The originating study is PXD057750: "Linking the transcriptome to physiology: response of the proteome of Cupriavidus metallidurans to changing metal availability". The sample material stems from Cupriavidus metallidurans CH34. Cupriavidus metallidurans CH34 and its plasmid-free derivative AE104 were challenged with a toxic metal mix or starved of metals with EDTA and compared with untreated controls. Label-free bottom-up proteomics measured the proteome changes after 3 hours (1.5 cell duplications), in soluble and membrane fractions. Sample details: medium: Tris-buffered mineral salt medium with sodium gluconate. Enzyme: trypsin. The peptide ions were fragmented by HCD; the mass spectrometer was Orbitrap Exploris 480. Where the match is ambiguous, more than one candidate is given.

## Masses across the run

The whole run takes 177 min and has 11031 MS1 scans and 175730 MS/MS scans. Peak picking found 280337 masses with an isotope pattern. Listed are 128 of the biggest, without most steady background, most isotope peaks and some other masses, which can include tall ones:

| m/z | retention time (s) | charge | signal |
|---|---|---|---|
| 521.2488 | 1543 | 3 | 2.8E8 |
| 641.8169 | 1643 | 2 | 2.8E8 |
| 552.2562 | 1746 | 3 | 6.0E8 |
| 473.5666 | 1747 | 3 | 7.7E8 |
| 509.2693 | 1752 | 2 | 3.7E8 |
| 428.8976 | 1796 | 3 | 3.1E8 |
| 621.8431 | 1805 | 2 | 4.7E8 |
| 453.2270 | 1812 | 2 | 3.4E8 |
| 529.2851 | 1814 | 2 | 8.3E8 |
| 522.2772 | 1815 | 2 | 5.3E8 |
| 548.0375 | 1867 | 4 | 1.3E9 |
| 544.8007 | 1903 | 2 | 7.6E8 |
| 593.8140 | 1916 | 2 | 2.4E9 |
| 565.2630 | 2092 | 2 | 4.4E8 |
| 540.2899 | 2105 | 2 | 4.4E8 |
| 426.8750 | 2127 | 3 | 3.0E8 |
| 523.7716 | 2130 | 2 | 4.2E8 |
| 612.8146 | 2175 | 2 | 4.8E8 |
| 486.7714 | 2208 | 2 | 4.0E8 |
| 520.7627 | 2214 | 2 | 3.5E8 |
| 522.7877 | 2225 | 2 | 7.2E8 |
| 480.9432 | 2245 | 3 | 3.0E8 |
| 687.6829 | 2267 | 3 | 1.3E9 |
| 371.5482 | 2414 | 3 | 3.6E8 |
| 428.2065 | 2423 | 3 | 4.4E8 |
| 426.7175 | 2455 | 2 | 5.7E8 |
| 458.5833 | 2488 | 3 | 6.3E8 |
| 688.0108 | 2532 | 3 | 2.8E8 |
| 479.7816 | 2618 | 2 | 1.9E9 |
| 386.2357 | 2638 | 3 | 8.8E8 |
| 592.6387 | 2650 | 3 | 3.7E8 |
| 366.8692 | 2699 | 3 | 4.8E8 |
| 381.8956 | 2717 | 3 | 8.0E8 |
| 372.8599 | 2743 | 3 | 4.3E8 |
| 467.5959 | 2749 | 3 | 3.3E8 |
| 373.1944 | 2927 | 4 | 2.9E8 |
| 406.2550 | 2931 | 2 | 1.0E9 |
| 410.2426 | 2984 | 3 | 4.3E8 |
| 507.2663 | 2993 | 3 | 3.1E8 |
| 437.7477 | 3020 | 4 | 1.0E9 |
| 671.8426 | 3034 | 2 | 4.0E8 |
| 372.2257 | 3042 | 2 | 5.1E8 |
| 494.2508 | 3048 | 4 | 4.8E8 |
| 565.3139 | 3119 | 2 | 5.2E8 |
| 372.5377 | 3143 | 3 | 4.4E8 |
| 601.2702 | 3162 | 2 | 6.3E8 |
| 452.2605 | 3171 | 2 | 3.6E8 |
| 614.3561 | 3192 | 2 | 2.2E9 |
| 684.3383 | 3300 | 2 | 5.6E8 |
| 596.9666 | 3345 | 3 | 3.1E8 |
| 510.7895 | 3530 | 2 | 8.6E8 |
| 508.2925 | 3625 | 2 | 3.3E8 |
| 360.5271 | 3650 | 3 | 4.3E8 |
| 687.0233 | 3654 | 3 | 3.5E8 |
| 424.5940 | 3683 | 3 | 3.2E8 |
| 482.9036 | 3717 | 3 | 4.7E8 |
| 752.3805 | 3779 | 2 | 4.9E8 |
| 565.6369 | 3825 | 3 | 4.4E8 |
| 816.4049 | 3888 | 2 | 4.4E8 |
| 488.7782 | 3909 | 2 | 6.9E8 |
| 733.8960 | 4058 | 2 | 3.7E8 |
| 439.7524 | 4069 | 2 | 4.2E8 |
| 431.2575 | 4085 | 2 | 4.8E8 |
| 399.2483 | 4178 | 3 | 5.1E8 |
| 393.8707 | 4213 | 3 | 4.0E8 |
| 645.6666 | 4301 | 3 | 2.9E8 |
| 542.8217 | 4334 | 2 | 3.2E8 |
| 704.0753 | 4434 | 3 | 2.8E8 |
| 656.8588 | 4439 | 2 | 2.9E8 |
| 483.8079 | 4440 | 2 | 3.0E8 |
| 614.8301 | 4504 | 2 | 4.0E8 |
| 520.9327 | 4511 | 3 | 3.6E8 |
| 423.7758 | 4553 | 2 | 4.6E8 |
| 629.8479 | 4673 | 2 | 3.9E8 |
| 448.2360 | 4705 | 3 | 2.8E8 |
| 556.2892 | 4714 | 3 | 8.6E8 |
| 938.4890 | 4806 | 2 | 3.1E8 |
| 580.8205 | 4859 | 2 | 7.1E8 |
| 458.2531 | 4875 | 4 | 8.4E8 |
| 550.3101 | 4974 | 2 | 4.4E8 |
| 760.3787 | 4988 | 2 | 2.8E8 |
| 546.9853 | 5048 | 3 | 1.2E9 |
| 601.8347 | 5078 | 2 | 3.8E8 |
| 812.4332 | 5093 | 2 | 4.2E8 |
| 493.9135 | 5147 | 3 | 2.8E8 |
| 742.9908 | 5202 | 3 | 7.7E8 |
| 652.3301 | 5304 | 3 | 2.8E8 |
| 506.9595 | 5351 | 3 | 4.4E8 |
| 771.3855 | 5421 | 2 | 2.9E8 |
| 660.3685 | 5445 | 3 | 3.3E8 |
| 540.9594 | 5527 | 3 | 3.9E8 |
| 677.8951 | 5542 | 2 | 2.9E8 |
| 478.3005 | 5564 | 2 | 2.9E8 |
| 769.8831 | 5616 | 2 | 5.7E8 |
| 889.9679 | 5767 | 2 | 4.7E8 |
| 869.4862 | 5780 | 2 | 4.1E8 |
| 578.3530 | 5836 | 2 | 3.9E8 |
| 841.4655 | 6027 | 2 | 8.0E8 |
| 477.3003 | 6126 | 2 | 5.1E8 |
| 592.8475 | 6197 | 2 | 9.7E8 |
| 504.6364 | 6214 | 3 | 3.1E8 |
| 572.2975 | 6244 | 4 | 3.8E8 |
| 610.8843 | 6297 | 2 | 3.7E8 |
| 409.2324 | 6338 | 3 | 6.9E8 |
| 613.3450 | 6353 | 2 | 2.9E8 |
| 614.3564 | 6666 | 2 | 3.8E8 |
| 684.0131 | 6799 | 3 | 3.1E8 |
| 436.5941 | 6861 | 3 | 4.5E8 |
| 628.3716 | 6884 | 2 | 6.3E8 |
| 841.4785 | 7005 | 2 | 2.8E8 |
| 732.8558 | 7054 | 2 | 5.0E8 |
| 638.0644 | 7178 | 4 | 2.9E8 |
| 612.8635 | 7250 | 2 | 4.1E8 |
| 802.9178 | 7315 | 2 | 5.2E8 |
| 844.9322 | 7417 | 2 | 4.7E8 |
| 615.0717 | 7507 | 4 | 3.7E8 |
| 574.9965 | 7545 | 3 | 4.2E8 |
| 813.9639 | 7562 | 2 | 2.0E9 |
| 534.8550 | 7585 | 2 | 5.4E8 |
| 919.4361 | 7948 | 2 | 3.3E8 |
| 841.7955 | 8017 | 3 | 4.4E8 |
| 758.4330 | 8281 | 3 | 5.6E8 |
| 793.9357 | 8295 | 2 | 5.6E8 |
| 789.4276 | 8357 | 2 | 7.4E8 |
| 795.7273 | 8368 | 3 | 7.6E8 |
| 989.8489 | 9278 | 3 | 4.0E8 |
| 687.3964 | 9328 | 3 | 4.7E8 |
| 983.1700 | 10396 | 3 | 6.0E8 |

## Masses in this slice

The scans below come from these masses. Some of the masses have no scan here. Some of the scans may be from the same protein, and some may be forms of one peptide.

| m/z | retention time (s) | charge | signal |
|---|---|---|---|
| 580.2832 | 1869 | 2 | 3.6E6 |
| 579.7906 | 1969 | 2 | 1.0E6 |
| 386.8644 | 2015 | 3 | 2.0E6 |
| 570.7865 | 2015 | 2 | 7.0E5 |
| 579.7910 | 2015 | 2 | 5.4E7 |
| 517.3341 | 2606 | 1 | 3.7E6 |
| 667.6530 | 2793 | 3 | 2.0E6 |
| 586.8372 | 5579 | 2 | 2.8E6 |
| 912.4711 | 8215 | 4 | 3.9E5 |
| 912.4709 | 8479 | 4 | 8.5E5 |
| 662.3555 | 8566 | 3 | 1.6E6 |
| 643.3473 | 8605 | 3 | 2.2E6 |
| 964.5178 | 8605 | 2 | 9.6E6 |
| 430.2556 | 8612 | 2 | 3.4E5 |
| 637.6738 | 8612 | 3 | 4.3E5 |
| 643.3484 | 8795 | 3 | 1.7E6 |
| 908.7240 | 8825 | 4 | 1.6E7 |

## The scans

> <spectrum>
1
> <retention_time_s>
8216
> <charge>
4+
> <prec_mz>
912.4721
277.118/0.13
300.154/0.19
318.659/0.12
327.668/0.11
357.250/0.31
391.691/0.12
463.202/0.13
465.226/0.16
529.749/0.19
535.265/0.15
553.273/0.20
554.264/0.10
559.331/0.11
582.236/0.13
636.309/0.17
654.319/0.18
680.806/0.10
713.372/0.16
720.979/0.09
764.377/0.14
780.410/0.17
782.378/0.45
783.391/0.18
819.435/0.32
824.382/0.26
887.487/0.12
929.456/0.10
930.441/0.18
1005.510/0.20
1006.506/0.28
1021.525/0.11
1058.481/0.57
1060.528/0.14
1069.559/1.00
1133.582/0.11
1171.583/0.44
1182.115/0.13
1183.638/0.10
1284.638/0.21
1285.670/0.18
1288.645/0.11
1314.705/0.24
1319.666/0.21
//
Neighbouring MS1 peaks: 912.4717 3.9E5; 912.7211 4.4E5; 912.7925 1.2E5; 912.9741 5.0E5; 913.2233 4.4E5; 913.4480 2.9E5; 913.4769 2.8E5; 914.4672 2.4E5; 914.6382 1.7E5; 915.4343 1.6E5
Fragment annotation:
y3 +PIK	357.250
y4 +W[+15.9949]	559.331
y6 +PY	819.435
y7 +W	1005.510
y10 +PLV	1314.705
y17^2	1069.559
y17^3	713.372
y18^2 +Q	1133.582
y19^2 +P	1182.115
b6	553.273
b7 +T	654.319
b7^2	327.668
b8 +Q	782.378
b8^2	391.691
b9 +F	929.456
b9^2	465.226
b10 +E	1058.481
b10^2	529.749
b11 +L	1171.583
b12 +L	1284.638
y17-H2O^2	1060.528
b6-H2O	535.265
b7-H2O	636.309
b7-H2O^2	318.659
b8-H2O	764.377
int(FE)	277.118
int(PPEEE)	582.236
Ranked matches:
1. HGATSVTQFELLPQPPEEENKPLVWPYW[+15.9949]PIK [weak, 40%]
2. anything else [weak, 60%]
Source protein: Glutamate synthase, 4Fe-4S protein, small subunit (gltD, Q1LI92), if the peptide is right

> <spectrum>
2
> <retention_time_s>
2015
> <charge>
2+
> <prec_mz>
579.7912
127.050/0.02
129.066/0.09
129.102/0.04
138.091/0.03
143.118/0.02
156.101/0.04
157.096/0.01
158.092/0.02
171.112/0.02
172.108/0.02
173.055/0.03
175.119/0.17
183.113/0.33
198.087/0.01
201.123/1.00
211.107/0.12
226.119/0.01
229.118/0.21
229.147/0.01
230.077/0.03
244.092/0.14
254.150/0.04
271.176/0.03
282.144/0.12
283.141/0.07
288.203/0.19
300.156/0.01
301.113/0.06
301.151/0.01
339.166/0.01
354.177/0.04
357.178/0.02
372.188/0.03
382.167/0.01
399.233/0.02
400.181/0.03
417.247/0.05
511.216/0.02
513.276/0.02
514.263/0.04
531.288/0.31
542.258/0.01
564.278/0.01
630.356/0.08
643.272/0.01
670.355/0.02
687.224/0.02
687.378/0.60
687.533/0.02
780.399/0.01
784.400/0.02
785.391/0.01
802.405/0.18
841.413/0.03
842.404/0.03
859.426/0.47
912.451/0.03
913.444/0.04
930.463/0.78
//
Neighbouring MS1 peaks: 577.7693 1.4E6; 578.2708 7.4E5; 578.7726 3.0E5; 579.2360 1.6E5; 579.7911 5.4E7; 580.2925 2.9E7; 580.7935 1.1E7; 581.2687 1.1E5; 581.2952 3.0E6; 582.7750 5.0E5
Fragment annotation:
y1 +R	175.119
y2 +I	288.203
y3 +E	417.247
y4 +N	531.288
y5 +V	630.356
y6 +G	687.378
y7 +D	802.405
y8 +G	859.426
y9 +A	930.463
b2 +EV	229.118
b3 +A	300.156
b4 +G	357.178
y1-NH3	158.092
y2-NH3	271.176
y3-H2O	399.233
y4-H2O	513.276
y4-NH3	514.263
y6-NH3	670.355
y7-H2O	784.400
y8-H2O	841.413
y8-NH3	842.404
y9-H2O	912.451
y9-NH3	913.444
b2-H2O	211.107
b3-H2O	282.144
b4-H2O	339.166
b6-H2O	511.216
a2	201.123
int(AG)	129.066
int(GV-CO)	129.102
int(VA-CO)	143.118
int(GV)	157.096
int(VA)	171.112
int(GD)	173.055
int(GDG)	230.077
int(NE)	244.092
int(AGDG)	301.113
int(GVNE)	400.181
Ranked matches:
1. EVAGDGVNEIR [very strong, 99%]
Source protein: Glutamate synthase, 4Fe-4S protein, small subunit (gltD, Q1LI92)

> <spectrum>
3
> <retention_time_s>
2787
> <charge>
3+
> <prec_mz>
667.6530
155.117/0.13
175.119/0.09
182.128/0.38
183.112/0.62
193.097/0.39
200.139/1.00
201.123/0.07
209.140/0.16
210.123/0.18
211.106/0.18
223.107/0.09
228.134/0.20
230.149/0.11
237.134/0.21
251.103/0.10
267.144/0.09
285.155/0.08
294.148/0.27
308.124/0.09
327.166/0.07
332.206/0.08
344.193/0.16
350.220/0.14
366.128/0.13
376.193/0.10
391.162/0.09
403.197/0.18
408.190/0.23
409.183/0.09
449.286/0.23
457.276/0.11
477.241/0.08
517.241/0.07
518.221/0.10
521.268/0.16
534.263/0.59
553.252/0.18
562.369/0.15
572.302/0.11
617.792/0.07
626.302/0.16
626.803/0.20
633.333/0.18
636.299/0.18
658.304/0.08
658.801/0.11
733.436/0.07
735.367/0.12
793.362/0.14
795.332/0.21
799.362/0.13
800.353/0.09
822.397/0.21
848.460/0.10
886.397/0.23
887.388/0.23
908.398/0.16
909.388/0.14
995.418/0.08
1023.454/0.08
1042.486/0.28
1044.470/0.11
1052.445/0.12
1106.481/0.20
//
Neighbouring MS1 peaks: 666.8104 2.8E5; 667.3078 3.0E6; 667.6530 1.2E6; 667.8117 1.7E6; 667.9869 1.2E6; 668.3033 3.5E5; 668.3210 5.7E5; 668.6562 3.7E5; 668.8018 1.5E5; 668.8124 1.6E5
Fragment annotation:
y1 +R	175.119
y3 +SN	376.193
y4 +T	477.241
y5 +G	534.263
y6 +V	633.333
y7 +C[+57.0215]	793.362
y8 +D	908.398
y9 +S	995.418
y10 +G	1052.445
b2 +HV	237.134
b3 +I	350.220
b4 +V	449.286
b5 +I	562.369
b8 +GGG	733.436
b9 +D	848.460
y5-NH3	517.241
b3-H2O	332.206
a2	209.140
Ranked matches:
1. HVIVIGGGDTGSDC[+57.0215]VGTSNR [very strong, 99%]
Source protein: Glutamate synthase, 4Fe-4S protein, small subunit (gltD, Q1LI92)
Apparently also in the isolation window: QVGYSYDINM[+15.9949]K [z=2] - b2 228.134, b3 285.155, y2 294.148, y3 408.190, y5 636.299, y6 799.362, y7 886.397, y9 1106.481

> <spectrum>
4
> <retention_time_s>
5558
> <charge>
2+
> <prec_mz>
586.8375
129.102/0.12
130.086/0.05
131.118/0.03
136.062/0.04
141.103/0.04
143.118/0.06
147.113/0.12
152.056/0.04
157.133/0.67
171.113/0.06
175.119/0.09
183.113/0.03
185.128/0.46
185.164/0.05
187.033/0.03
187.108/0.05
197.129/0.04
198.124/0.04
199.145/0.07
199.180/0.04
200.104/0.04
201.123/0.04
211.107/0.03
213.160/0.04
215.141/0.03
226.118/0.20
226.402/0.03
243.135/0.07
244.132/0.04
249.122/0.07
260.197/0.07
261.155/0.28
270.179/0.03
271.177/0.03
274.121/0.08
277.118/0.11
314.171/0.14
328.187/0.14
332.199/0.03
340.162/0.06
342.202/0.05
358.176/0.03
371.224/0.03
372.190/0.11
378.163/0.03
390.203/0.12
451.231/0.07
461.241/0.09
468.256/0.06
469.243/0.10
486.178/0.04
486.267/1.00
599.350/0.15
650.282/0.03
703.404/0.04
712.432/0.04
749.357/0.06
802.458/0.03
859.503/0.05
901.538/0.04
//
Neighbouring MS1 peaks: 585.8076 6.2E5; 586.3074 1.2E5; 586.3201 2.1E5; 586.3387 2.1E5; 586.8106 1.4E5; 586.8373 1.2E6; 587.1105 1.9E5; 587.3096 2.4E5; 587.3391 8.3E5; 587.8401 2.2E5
Fragment annotation:
y1 +K	147.113
y2 +N	261.155
y4 +PQ	486.267
y5 +I	599.350
y6 +L	712.432
y7 +F	859.503
b2 +AL	185.128
b3 +E	314.171
b4 +F	461.241
y1-H2O	129.102
y1-NH3	130.086
y2-NH3	244.132
y3-NH3	372.190
y4-H2O	468.256
y4-NH3	469.243
a2	157.133
int(PQ-CO)	198.124
int(LE-CO)	215.141
int(PQ)	226.118
int(LE)	243.135
int(EF-CO)	249.122
int(EF)	277.118
int(PQN)	340.162
int(LEF)	390.203
Ranked matches:
1. ALEFLIPQNK [very strong, 99%]
Source protein: Glutamate synthase, 4Fe-4S protein, small subunit (gltD, Q1LI92)

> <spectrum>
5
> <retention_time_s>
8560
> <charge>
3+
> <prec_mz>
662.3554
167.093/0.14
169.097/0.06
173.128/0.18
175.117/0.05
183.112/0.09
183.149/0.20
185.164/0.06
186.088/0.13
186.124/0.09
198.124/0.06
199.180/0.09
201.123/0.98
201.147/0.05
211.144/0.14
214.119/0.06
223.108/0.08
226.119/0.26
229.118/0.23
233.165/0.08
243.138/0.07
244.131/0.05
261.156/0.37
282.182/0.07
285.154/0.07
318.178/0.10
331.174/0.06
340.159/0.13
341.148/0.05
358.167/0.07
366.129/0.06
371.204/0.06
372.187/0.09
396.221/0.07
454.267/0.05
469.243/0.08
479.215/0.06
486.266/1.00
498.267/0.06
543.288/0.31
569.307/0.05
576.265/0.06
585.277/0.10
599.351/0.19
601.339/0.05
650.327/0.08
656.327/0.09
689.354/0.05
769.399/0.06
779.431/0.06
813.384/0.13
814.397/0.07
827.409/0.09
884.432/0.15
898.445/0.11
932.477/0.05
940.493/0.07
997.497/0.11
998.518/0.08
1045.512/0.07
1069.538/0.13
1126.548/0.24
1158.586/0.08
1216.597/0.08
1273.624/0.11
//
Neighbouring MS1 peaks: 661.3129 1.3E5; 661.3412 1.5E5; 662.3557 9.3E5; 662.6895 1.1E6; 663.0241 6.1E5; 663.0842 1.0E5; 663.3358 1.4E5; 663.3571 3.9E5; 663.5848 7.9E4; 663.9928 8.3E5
Compared with scan 4, this peptide measures about 812.38 Da heavier. The peaks in common include that scan's y2, y4 and y5. Moved by the same mass: that scan's b2 to 997.497 (b9 here), b3 to 1126.548 (b10 here), b4 to 1273.624 (b11 here).
Fragment annotation:
y2 +NK	261.156
y4 +PQ	486.266
y5 +I	599.351
b2 +DL	229.118
b6	650.327
b7 +Y	813.384
b8 +A	884.432
b9 +L	997.497
b10 +E	1126.548
b11 +F	1273.624
y2-NH3	244.131
y3-H2O	371.204
y3-NH3	372.187
y4-NH3	469.243
a2	201.123
int(IP-CO)	183.149
int(PQ-CO)	198.124
int(IP)	211.144
int(PQ)	226.119
int(PQN)	340.159
Ranked matches:
1. DLAGVH[+57.0215]YALEFLIPQNK [moderate, 70%]
2. anything else [very weak, 30%]
Source protein: Glutamate synthase, 4Fe-4S protein, small subunit (gltD, Q1LI92), if the peptide is right

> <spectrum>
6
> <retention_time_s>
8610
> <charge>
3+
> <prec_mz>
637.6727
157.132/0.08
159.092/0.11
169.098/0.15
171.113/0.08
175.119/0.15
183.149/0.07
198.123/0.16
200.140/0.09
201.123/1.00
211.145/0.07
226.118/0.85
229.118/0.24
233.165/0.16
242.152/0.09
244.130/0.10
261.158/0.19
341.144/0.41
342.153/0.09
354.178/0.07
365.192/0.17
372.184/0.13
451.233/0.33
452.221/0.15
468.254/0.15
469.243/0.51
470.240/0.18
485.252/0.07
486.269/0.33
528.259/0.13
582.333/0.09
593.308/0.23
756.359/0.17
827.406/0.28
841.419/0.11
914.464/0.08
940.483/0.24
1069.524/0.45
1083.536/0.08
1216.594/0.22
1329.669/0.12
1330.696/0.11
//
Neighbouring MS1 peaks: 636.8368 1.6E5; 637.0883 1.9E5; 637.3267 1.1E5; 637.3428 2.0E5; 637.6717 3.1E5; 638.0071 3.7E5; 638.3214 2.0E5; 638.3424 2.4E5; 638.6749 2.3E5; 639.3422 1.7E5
Fragment annotation:
y2 +NK	261.158
y3 +Q[-17.0265]	372.184
y4 +P	469.243
y5 +I	582.333
y8^2 +EFL	486.269
b2 +DL	229.118
b6	593.308
b7 +Y	756.359
b8 +A	827.406
b9 +L	940.483
b10 +E	1069.524
b11 +F	1216.594
b12 +L	1329.669
y2-NH3	244.130
y3-H2O	354.178
y4-H2O	451.233
y4-NH3	452.221
a2	201.123
int(IP-CO)	183.149
int(IP)	211.145
int(LAG)	242.152
int(AGVH)	365.192
int(HYAL)	485.252
Ranked matches:
1. DLAGVHYALEFLIPQ[-17.0265]NK [very weak, 15%]
2. DLAGVHYALEFLIPQN[-17.0265]K [very weak, 15%]
3. anything else [moderate, 70%]
The doubt is over which residue is modified.
Source protein: Glutamate synthase, 4Fe-4S protein, small subunit (gltD, Q1LI92), if the peptide is right

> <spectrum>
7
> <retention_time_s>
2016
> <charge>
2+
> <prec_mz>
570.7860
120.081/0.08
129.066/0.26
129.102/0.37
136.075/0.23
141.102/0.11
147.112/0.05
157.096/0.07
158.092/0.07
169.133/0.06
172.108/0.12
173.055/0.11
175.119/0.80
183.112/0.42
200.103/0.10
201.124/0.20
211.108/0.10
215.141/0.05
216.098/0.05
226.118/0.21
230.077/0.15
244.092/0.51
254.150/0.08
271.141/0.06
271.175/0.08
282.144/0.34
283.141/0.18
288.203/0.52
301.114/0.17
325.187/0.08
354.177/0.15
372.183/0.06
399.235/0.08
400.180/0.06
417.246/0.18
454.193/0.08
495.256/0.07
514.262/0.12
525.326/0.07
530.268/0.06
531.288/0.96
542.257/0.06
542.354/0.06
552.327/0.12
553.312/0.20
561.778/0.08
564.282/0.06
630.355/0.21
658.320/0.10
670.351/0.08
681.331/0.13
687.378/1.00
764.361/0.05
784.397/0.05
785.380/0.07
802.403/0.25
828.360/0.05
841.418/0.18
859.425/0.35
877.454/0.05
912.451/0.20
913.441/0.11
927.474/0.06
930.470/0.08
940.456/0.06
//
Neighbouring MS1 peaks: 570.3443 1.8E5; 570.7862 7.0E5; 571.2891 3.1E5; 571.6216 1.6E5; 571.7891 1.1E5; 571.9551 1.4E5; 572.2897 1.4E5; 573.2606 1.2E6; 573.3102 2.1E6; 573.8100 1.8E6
Against scan 2, this peptide measures about 18.01 Da lighter. Shared peaks include scan 2's y2, y3, y4, y5, y6, y7, y8 and y9. Moved by the same mass: that scan's b2 to 211.108, b3 to 282.144.
Fragment annotation:
y1 +R	175.119
y2 +I	288.203
y3 +E	417.246
y4 +N	531.288
y5 +V	630.355
y6 +G	687.378
y7 +D	802.403
y8 +G	859.425
y9 +A	930.470
b2 +[-18.0106]-EV	211.108
b3 +A	282.144
b5 +GD	454.193
y1-NH3	158.092
y2-NH3	271.175
y3-H2O	399.235
y4-NH3	514.262
y6-NH3	670.351
y7-H2O	784.397
y7-NH3	785.380
y8-H2O	841.418
y9-H2O	912.451
y9-NH3	913.441
a2	183.112
a3	254.150
precursor-H2O^2	561.778
int(AG)	129.066
int(GV-CO)	129.102
int(GV)	157.096
int(GD)	173.055
int(NE-CO)	216.098
int(GDG)	230.077
int(NE)	244.092
int(GVN)	271.141
int(AGDG)	301.114
int(GVNE)	400.180
Ranked matches:
1. [-18.0106]-EVAGDGVNEIR [moderate, 75%]
2. anything else [very weak, 25%]
Source protein: Glutamate synthase, 4Fe-4S protein, small subunit (gltD, Q1LI92), if the peptide is right

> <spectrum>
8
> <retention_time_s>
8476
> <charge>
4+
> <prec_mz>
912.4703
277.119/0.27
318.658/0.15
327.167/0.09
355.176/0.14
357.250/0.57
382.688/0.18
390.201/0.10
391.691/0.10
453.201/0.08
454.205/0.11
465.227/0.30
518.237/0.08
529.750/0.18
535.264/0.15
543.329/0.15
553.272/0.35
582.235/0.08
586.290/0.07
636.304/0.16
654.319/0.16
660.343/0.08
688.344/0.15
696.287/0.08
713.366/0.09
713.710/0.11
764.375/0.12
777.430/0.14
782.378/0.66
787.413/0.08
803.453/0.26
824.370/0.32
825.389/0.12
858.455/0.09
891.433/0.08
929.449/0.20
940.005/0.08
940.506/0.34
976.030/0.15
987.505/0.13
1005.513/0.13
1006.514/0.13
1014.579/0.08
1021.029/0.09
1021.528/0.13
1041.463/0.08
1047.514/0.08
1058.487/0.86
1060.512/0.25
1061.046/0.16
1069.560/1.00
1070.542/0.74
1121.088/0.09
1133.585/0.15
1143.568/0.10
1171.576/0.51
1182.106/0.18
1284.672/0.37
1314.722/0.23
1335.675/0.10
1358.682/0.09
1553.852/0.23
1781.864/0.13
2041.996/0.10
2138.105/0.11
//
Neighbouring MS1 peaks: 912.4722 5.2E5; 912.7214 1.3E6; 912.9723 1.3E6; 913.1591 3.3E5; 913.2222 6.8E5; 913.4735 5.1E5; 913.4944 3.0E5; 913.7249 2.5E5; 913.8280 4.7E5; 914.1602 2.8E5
Fragment annotation:
y3 +PIK	357.250
y4 +W	543.329
y6 +PY	803.453
y7 +W[+15.9949]	1005.513
y10 +PLV	1314.722
y16^2	1021.029
y17 +P	2138.105
y17^2	1069.560
y17^3	713.366
y18^2 +Q	1133.585
y19^2 +P	1182.106
b5	454.205
b6 +V	553.272
b7 +T	654.319
b8 +Q	782.378
b8^2	391.691
b9 +F	929.449
b9^2	465.227
b10 +E	1058.487
b10^2	529.750
b11 +L	1171.576
b11^2	586.290
b12 +L	1284.672
y17-NH3^2	1061.046
b6-H2O	535.264
b7-H2O	636.304
b7-H2O^2	318.658
b8-H2O	764.375
b8-H2O^2	382.688
b10-NH3	1041.463
int(FE)	277.119
int(FEL)	390.201
int(PPEE)	453.201
int(PPEEEN)	696.287
y7 13C	1006.514
y16^2 13C	1021.528
Ranked matches:
1. HGATSVTQFELLPQPPEEENKPLVW[+15.9949]PYWPIK [moderate, 75%]
2. anything else [very weak, 25%]
Source protein: Glutamate synthase, 4Fe-4S protein, small subunit (gltD, Q1LI92), if the peptide is right

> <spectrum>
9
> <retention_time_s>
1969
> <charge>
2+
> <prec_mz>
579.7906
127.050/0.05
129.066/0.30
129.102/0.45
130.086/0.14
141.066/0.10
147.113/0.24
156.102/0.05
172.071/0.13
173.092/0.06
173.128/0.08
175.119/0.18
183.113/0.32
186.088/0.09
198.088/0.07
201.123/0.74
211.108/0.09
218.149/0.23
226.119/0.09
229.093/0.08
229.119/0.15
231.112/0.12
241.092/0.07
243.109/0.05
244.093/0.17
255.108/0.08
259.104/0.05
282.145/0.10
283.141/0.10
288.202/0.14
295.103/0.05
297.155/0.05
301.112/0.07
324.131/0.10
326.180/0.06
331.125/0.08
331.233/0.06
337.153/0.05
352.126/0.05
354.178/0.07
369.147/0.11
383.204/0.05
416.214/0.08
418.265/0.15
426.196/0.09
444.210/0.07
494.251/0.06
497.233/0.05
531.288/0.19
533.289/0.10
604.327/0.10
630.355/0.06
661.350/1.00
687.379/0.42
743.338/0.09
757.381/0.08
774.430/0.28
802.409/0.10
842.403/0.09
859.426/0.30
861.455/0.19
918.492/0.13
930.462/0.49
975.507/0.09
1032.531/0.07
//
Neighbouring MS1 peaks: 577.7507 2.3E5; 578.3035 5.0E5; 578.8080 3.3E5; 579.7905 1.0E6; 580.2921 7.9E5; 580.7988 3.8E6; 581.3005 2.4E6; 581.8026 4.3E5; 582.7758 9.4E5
Same precursor as scan 2. The peaks in common include scan 2's y1, y2, y4, y5, y6, y7, y8 and y9.
Fragment annotation:
y1 +R	175.119
y2 +I	288.202
y4 +NE	531.288
y5 +V	630.355
y6 +G	687.379
y7 +D	802.409
y8 +G	859.426
y9 +A	930.462
b2 +EV	229.119
y8-NH3	842.403
b2-H2O	211.108
b3-H2O	282.145
a2	201.123
int(AGD)	244.093
int(AGDG)	301.112
Ranked matches:
1. EVAGDGVNEIR [very strong, 99%]
Source protein: Glutamate synthase, 4Fe-4S protein, small subunit (gltD, Q1LI92)

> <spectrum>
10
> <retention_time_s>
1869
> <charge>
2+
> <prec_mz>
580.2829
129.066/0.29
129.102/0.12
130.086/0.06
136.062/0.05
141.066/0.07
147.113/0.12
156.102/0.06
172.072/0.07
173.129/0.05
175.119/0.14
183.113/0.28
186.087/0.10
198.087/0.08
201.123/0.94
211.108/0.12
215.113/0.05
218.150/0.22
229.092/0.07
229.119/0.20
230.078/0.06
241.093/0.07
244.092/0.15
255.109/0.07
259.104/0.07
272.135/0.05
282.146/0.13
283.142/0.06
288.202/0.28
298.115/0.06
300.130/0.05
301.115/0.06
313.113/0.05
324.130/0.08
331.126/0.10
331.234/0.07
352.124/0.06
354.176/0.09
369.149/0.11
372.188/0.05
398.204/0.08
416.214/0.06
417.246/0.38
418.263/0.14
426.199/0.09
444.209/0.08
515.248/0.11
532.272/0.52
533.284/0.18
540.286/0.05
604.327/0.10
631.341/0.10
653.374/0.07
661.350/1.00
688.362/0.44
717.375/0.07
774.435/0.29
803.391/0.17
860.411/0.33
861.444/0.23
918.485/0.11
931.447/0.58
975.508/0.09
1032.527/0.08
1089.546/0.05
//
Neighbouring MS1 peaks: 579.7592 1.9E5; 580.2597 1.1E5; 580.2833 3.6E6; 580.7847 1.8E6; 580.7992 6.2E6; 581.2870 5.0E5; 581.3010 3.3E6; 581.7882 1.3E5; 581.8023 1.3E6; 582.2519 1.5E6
Relative to scan 2, the neutral mass is about 0.98 Da heavier. The peaks in common include that scan's b2, y1, y2 and y3. Moved by the same mass: that scan's y4 to 532.272, y5 to 631.341, y6 to 688.362, y7 to 803.391, y8 to 860.411.
Fragment annotation:
y1 +R	175.119
y2 +I	288.202
y3 +E	417.246
y4 +N[+0.9840]	532.272
y5 +V	631.341
y6 +G	688.362
y7 +D	803.391
y8 +G	860.411
y9 +A	931.447
b2 +EV	229.119
y4-NH3	515.248
b2-H2O	211.108
b3-H2O	282.146
a2	201.123
int(AG)	129.066
int(GDG)	230.078
int(AGD)	244.092
int(AGDG)	301.115
Ranked matches:
1. EVAGDGVN[+0.9840]EIR [very strong, 99%]
Source protein: Glutamate synthase, 4Fe-4S protein, small subunit (gltD, Q1LI92)

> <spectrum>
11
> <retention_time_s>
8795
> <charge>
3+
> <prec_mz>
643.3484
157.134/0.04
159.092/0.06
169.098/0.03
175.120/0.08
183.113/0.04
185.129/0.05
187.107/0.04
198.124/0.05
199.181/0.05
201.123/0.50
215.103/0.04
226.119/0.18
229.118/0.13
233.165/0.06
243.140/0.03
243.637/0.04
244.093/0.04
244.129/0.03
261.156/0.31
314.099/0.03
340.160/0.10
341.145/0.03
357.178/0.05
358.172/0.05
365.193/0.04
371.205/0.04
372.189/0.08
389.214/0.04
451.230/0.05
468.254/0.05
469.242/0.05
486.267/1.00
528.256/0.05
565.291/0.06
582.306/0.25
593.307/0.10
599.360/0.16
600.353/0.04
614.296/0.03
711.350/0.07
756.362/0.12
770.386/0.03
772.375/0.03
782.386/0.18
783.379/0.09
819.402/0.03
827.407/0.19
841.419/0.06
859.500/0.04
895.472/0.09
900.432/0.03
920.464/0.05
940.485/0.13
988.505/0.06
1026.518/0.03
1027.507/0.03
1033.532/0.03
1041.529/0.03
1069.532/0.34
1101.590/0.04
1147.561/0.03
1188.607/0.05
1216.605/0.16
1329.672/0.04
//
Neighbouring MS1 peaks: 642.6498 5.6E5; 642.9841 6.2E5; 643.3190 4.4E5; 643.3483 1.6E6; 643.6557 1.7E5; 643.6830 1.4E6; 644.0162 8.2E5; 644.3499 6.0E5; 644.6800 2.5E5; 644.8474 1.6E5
Against scan 4, this peptide measures about 755.36 Da heavier. Recurring here: that scan's y2, y4, y5 and y7. Moved by the same mass: that scan's b2 to 940.485 (b9 here), b3 to 1069.532 (b10 here), b4 to 1216.605 (b11 here).
Fragment annotation:
y2 +NK	261.156
y3 +Q	389.214
y4 +P	486.267
y4^2	243.637
y5 +I	599.360
y7 +FL	859.500
b2 +DL	229.118
b4 +AG	357.178
b6 +VH	593.307
b7 +Y	756.362
b8 +A	827.407
b9 +L	940.485
b10 +E	1069.532
b11 +F	1216.605
b12 +L	1329.672
y2-NH3	244.129
y3-H2O	371.205
y3-NH3	372.189
y4-H2O	468.254
y4-NH3	469.242
a2	201.123
a10	1041.529
a11	1188.607
int(LA-CO)	157.134
int(LA)	185.129
int(PQ-CO)	198.124
int(PQ)	226.119
int(PQN)	340.160
int(AGVH)	365.193
Ranked matches:
1. DLAGVHYALEFLIPQNK [very strong, 99%]
Source protein: Glutamate synthase, 4Fe-4S protein, small subunit (gltD, Q1LI92)
Apparently also in the isolation window: VDESLLDQMLAEPYFR [z=3] - y1 175.120, b2 215.103, y4 582.306, y5 711.350, b7 772.375, y6 782.386, y7 895.472, b8 900.432

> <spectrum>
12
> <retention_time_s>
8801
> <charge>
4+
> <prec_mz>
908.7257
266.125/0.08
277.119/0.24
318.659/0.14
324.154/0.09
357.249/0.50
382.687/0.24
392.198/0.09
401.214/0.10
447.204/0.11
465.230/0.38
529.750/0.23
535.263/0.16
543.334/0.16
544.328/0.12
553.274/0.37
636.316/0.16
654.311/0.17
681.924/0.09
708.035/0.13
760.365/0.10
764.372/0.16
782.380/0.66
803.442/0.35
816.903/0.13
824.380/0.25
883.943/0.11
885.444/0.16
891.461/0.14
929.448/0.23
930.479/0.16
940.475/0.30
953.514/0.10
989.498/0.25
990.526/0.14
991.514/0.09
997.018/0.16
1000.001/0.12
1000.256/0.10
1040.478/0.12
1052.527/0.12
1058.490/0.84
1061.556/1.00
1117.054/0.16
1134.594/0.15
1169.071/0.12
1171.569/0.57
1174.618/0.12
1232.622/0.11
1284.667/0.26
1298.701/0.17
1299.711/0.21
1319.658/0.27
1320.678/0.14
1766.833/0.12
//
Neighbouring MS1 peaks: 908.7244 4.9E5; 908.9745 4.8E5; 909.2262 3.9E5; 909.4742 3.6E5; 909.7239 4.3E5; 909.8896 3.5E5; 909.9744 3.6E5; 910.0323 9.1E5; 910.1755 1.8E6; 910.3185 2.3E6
Fragment annotation:
y3 +PIK	357.249
y4 +W	543.334
y6 +PY	803.442
y17^2	1061.556
y17^3	708.035
b3 +HGA	266.125
b6 +TSV	553.274
b7 +T	654.311
b8 +Q	782.380
b9 +F	929.448
b9^2	465.230
b10 +E	1058.490
b10^2	529.750
b11 +L	1171.569
b12 +L	1284.667
y14-NH3^2	891.461
y18-NH3^2	1117.054
b6-H2O	535.263
b7-H2O	636.316
b7-H2O^2	318.659
b8-H2O	764.372
b8-H2O^2	382.687
b10-H2O	1040.478
int(FE)	277.119
int(PPE)	324.154
int(WPY)	447.204
Ranked matches:
1. HGATSVTQFELLPQPPEEENKPLVWPYWPIK selected as M+1 [strong, 90%]
Source protein: Glutamate synthase, 4Fe-4S protein, small subunit (gltD, Q1LI92)

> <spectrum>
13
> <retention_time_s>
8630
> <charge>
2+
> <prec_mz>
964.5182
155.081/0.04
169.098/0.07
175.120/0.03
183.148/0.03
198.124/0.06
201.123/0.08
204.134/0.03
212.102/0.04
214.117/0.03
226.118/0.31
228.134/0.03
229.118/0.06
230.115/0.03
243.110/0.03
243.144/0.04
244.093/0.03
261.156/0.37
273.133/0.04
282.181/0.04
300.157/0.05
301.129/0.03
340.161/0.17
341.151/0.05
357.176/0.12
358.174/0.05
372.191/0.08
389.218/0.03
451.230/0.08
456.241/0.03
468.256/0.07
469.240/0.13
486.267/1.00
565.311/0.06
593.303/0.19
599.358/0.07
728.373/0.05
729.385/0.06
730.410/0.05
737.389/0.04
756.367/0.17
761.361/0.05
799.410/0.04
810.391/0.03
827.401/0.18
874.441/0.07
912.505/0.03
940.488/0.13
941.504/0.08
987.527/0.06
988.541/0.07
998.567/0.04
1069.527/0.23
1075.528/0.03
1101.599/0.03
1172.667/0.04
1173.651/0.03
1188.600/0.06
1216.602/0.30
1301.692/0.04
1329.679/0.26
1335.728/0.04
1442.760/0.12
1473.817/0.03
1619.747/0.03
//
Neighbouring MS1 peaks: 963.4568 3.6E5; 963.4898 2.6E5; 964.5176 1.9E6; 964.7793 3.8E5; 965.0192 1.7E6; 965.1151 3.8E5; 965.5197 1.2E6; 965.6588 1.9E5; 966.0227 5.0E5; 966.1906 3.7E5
Same neutral mass as scan 11, at another charge, but 3 min earlier. Recurring here: scan 11's b9, b10, b11, b12, y2, y3, y4 and y5.
Fragment annotation:
y2 +NK	261.156
y3 +Q	389.218
y4 +P	486.267
y5 +I	599.358
y8 +EFL	988.541
y10 +AL	1172.667
y11 +Y	1335.728
b2 +DL	229.118
b3 +A	300.157
b4 +G	357.176
b5 +V	456.241
b6 +H	593.303
b7 +Y	756.367
b8 +A	827.401
b9 +L	940.488
b10 +E	1069.527
b11 +F	1216.602
b12 +L	1329.679
b13 +I	1442.760
y2-H2O	243.144
y3-NH3	372.191
y4-H2O	468.256
y4-NH3	469.240
y12-NH3^2	728.373
a2	201.123
a6	565.311
a8	799.410
a11	1188.600
a12	1301.692
int(PQ-CO)	198.124
int(PQ)	226.118
int(AGV)	228.134
int(QN)	243.110
int(HY-CO)	273.133
int(HY)	301.129
int(PQN)	340.161
Ranked matches:
1. DLAGVHYALEFLIPQNK [very strong, 99%]
Source protein: Glutamate synthase, 4Fe-4S protein, small subunit (gltD, Q1LI92)

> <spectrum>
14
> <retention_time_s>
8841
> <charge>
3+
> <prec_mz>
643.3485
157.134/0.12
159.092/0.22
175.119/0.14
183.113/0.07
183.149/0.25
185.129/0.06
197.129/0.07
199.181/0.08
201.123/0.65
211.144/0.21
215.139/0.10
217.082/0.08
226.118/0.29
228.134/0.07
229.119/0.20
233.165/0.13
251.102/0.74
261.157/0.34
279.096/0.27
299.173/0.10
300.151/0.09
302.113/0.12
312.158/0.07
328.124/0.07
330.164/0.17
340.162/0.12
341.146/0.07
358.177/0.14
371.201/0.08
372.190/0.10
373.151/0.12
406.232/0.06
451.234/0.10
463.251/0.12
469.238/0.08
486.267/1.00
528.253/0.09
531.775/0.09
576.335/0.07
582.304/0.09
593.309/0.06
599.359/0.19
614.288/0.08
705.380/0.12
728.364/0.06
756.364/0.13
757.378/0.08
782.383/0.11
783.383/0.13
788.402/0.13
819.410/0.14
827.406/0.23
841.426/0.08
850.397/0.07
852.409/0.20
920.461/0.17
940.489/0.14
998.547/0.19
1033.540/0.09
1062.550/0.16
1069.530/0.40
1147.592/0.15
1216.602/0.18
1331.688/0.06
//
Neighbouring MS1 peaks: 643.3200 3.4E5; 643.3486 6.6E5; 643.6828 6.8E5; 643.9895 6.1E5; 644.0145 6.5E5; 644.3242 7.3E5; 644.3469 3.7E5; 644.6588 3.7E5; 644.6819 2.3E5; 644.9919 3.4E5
Same precursor as scan 11. Shared peaks include that scan's b7, b8, b9, b10, b11, y2, y4 and y5.
Fragment annotation:
y2 +NK	261.157
y4 +PQ	486.267
y5 +I	599.359
b2 +DL	229.119
b3 +A	300.151
b6 +GVH	593.309
b7 +Y	756.364
b8 +A	827.406
b9 +L	940.489
b10 +E	1069.530
b11 +F	1216.602
y3-H2O	371.201
y3-NH3	372.190
y4-NH3	469.238
a2	201.123
int(AGV)	228.134
int(PQN)	340.162
Ranked matches:
1. DLAGVHYALEFLIPQNK [very strong, 99%]
Source protein: Glutamate synthase, 4Fe-4S protein, small subunit (gltD, Q1LI92)

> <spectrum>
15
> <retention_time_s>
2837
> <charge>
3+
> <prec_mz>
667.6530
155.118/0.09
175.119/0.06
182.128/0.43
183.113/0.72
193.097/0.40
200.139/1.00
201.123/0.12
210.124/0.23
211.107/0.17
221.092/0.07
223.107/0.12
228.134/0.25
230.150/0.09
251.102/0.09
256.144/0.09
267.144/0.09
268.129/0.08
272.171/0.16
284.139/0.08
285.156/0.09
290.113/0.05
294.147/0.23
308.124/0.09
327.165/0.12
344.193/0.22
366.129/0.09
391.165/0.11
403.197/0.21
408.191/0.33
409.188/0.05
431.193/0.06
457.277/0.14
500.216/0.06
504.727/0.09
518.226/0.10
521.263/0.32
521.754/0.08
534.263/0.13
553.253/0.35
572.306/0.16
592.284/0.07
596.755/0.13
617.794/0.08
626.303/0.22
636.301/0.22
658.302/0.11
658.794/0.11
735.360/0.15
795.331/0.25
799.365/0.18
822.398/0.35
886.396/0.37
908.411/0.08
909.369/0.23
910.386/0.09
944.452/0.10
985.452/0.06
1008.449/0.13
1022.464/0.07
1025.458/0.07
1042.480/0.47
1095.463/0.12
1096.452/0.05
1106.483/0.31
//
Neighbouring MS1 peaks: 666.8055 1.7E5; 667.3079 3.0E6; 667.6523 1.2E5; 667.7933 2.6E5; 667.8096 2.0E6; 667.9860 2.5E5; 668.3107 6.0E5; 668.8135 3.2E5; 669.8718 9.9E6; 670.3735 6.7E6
Fragment annotation:
y1 +R	175.119
y5	534.263
Ranked matches:
1. HVIVIGGGDTGSDC[+57.0215]VGTSNR [weak, 60%]
2. anything else [weak, 40%]
Source protein: Glutamate synthase, 4Fe-4S protein, small subunit (gltD, Q1LI92), if the peptide is right
Apparently also in the isolation window: QVGYSYDINM[+15.9949]K [z=2] - b2 228.134, b3 285.156, y2 294.147, y3 408.191, y5 636.301, y6 799.365, y7 886.396, y9 1106.483

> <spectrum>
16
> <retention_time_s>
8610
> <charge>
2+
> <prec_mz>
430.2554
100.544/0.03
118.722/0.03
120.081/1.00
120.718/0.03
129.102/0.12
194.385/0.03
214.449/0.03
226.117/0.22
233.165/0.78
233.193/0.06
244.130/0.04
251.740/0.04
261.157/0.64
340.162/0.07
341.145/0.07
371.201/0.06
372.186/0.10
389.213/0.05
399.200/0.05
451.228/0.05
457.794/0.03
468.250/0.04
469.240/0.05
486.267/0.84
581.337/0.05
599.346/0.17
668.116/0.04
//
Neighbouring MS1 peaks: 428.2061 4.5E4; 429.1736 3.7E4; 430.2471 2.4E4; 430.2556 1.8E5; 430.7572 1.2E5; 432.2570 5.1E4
Against scan 13, this peptide measures about 1068.53 Da lighter. Recurring here: scan 13's y3 and y4. Moved by the same mass: scan 13's b12 to 261.157 (b2 here).
Fragment annotation:
y3 +QNK	389.213
y4 +P	486.267
b2 +FL	261.157
b5 +IPQ	599.346
y1-H2O	129.102
y2-NH3	244.130
y3-H2O	371.201
y3-NH3	372.186
y4-NH3	469.240
b5-H2O	581.337
a2	233.165
int(PQ)	226.117
int(PQN)	340.162
immonium F	120.081
Ranked matches:
1. FLIPQNK [strong, 95%]
Source protein: Glutamate synthase, 4Fe-4S protein, small subunit (gltD, Q1LI92)

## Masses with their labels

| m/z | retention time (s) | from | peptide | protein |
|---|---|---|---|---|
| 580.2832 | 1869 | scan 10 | EVAGDGVN[+0.9840]EIR | gltD |
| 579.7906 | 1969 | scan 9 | EVAGDGVNEIR | gltD |
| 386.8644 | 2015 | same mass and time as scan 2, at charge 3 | EVAGDGVNEIR | gltD |
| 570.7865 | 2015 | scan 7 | [-18.0106]-EVAGDGVNEIR (uncertain) | gltD, if the peptide is right |
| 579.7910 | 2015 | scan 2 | EVAGDGVNEIR | gltD |
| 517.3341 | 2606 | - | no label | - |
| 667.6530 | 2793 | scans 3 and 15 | HVIVIGGGDTGSDC[+57.0215]VGTSNR | gltD |
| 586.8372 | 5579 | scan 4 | ALEFLIPQNK | gltD |
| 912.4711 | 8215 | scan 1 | HGATSVTQFELLPQPPEEENKPLVWPYW[+15.9949]PIK (only a guess) | gltD, if the peptide is right |
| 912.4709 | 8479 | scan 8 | HGATSVTQFELLPQPPEEENKPLVW[+15.9949]PYWPIK (uncertain) | gltD, if the peptide is right |
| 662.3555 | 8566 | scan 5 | DLAGVH[+57.0215]YALEFLIPQNK (uncertain) | gltD, if the peptide is right |
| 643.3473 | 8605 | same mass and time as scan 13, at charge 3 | DLAGVHYALEFLIPQNK | gltD |
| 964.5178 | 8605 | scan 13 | DLAGVHYALEFLIPQNK | gltD |
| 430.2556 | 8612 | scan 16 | FLIPQNK | gltD |
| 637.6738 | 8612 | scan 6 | DLAGVHYALEFLIPQ[-17.0265]NK (only a guess) | gltD, if the peptide is right |
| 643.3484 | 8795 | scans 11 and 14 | DLAGVHYALEFLIPQNK | gltD |
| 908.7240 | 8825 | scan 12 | HGATSVTQFELLPQPPEEENKPLVWPYWPIK selected as M+1 | gltD |

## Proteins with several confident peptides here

- Scans 2, 3, 4, 9, 10, 11, 12, 13, 14 and 16: 6 peptides of Glutamate synthase, 4Fe-4S protein, small subunit (gltD, Q1LI92). These scans cover residues 263-290 and 295-345 of its 487 residues. Scans 1, 5, 6, 7, 8 and 15 may belong here too.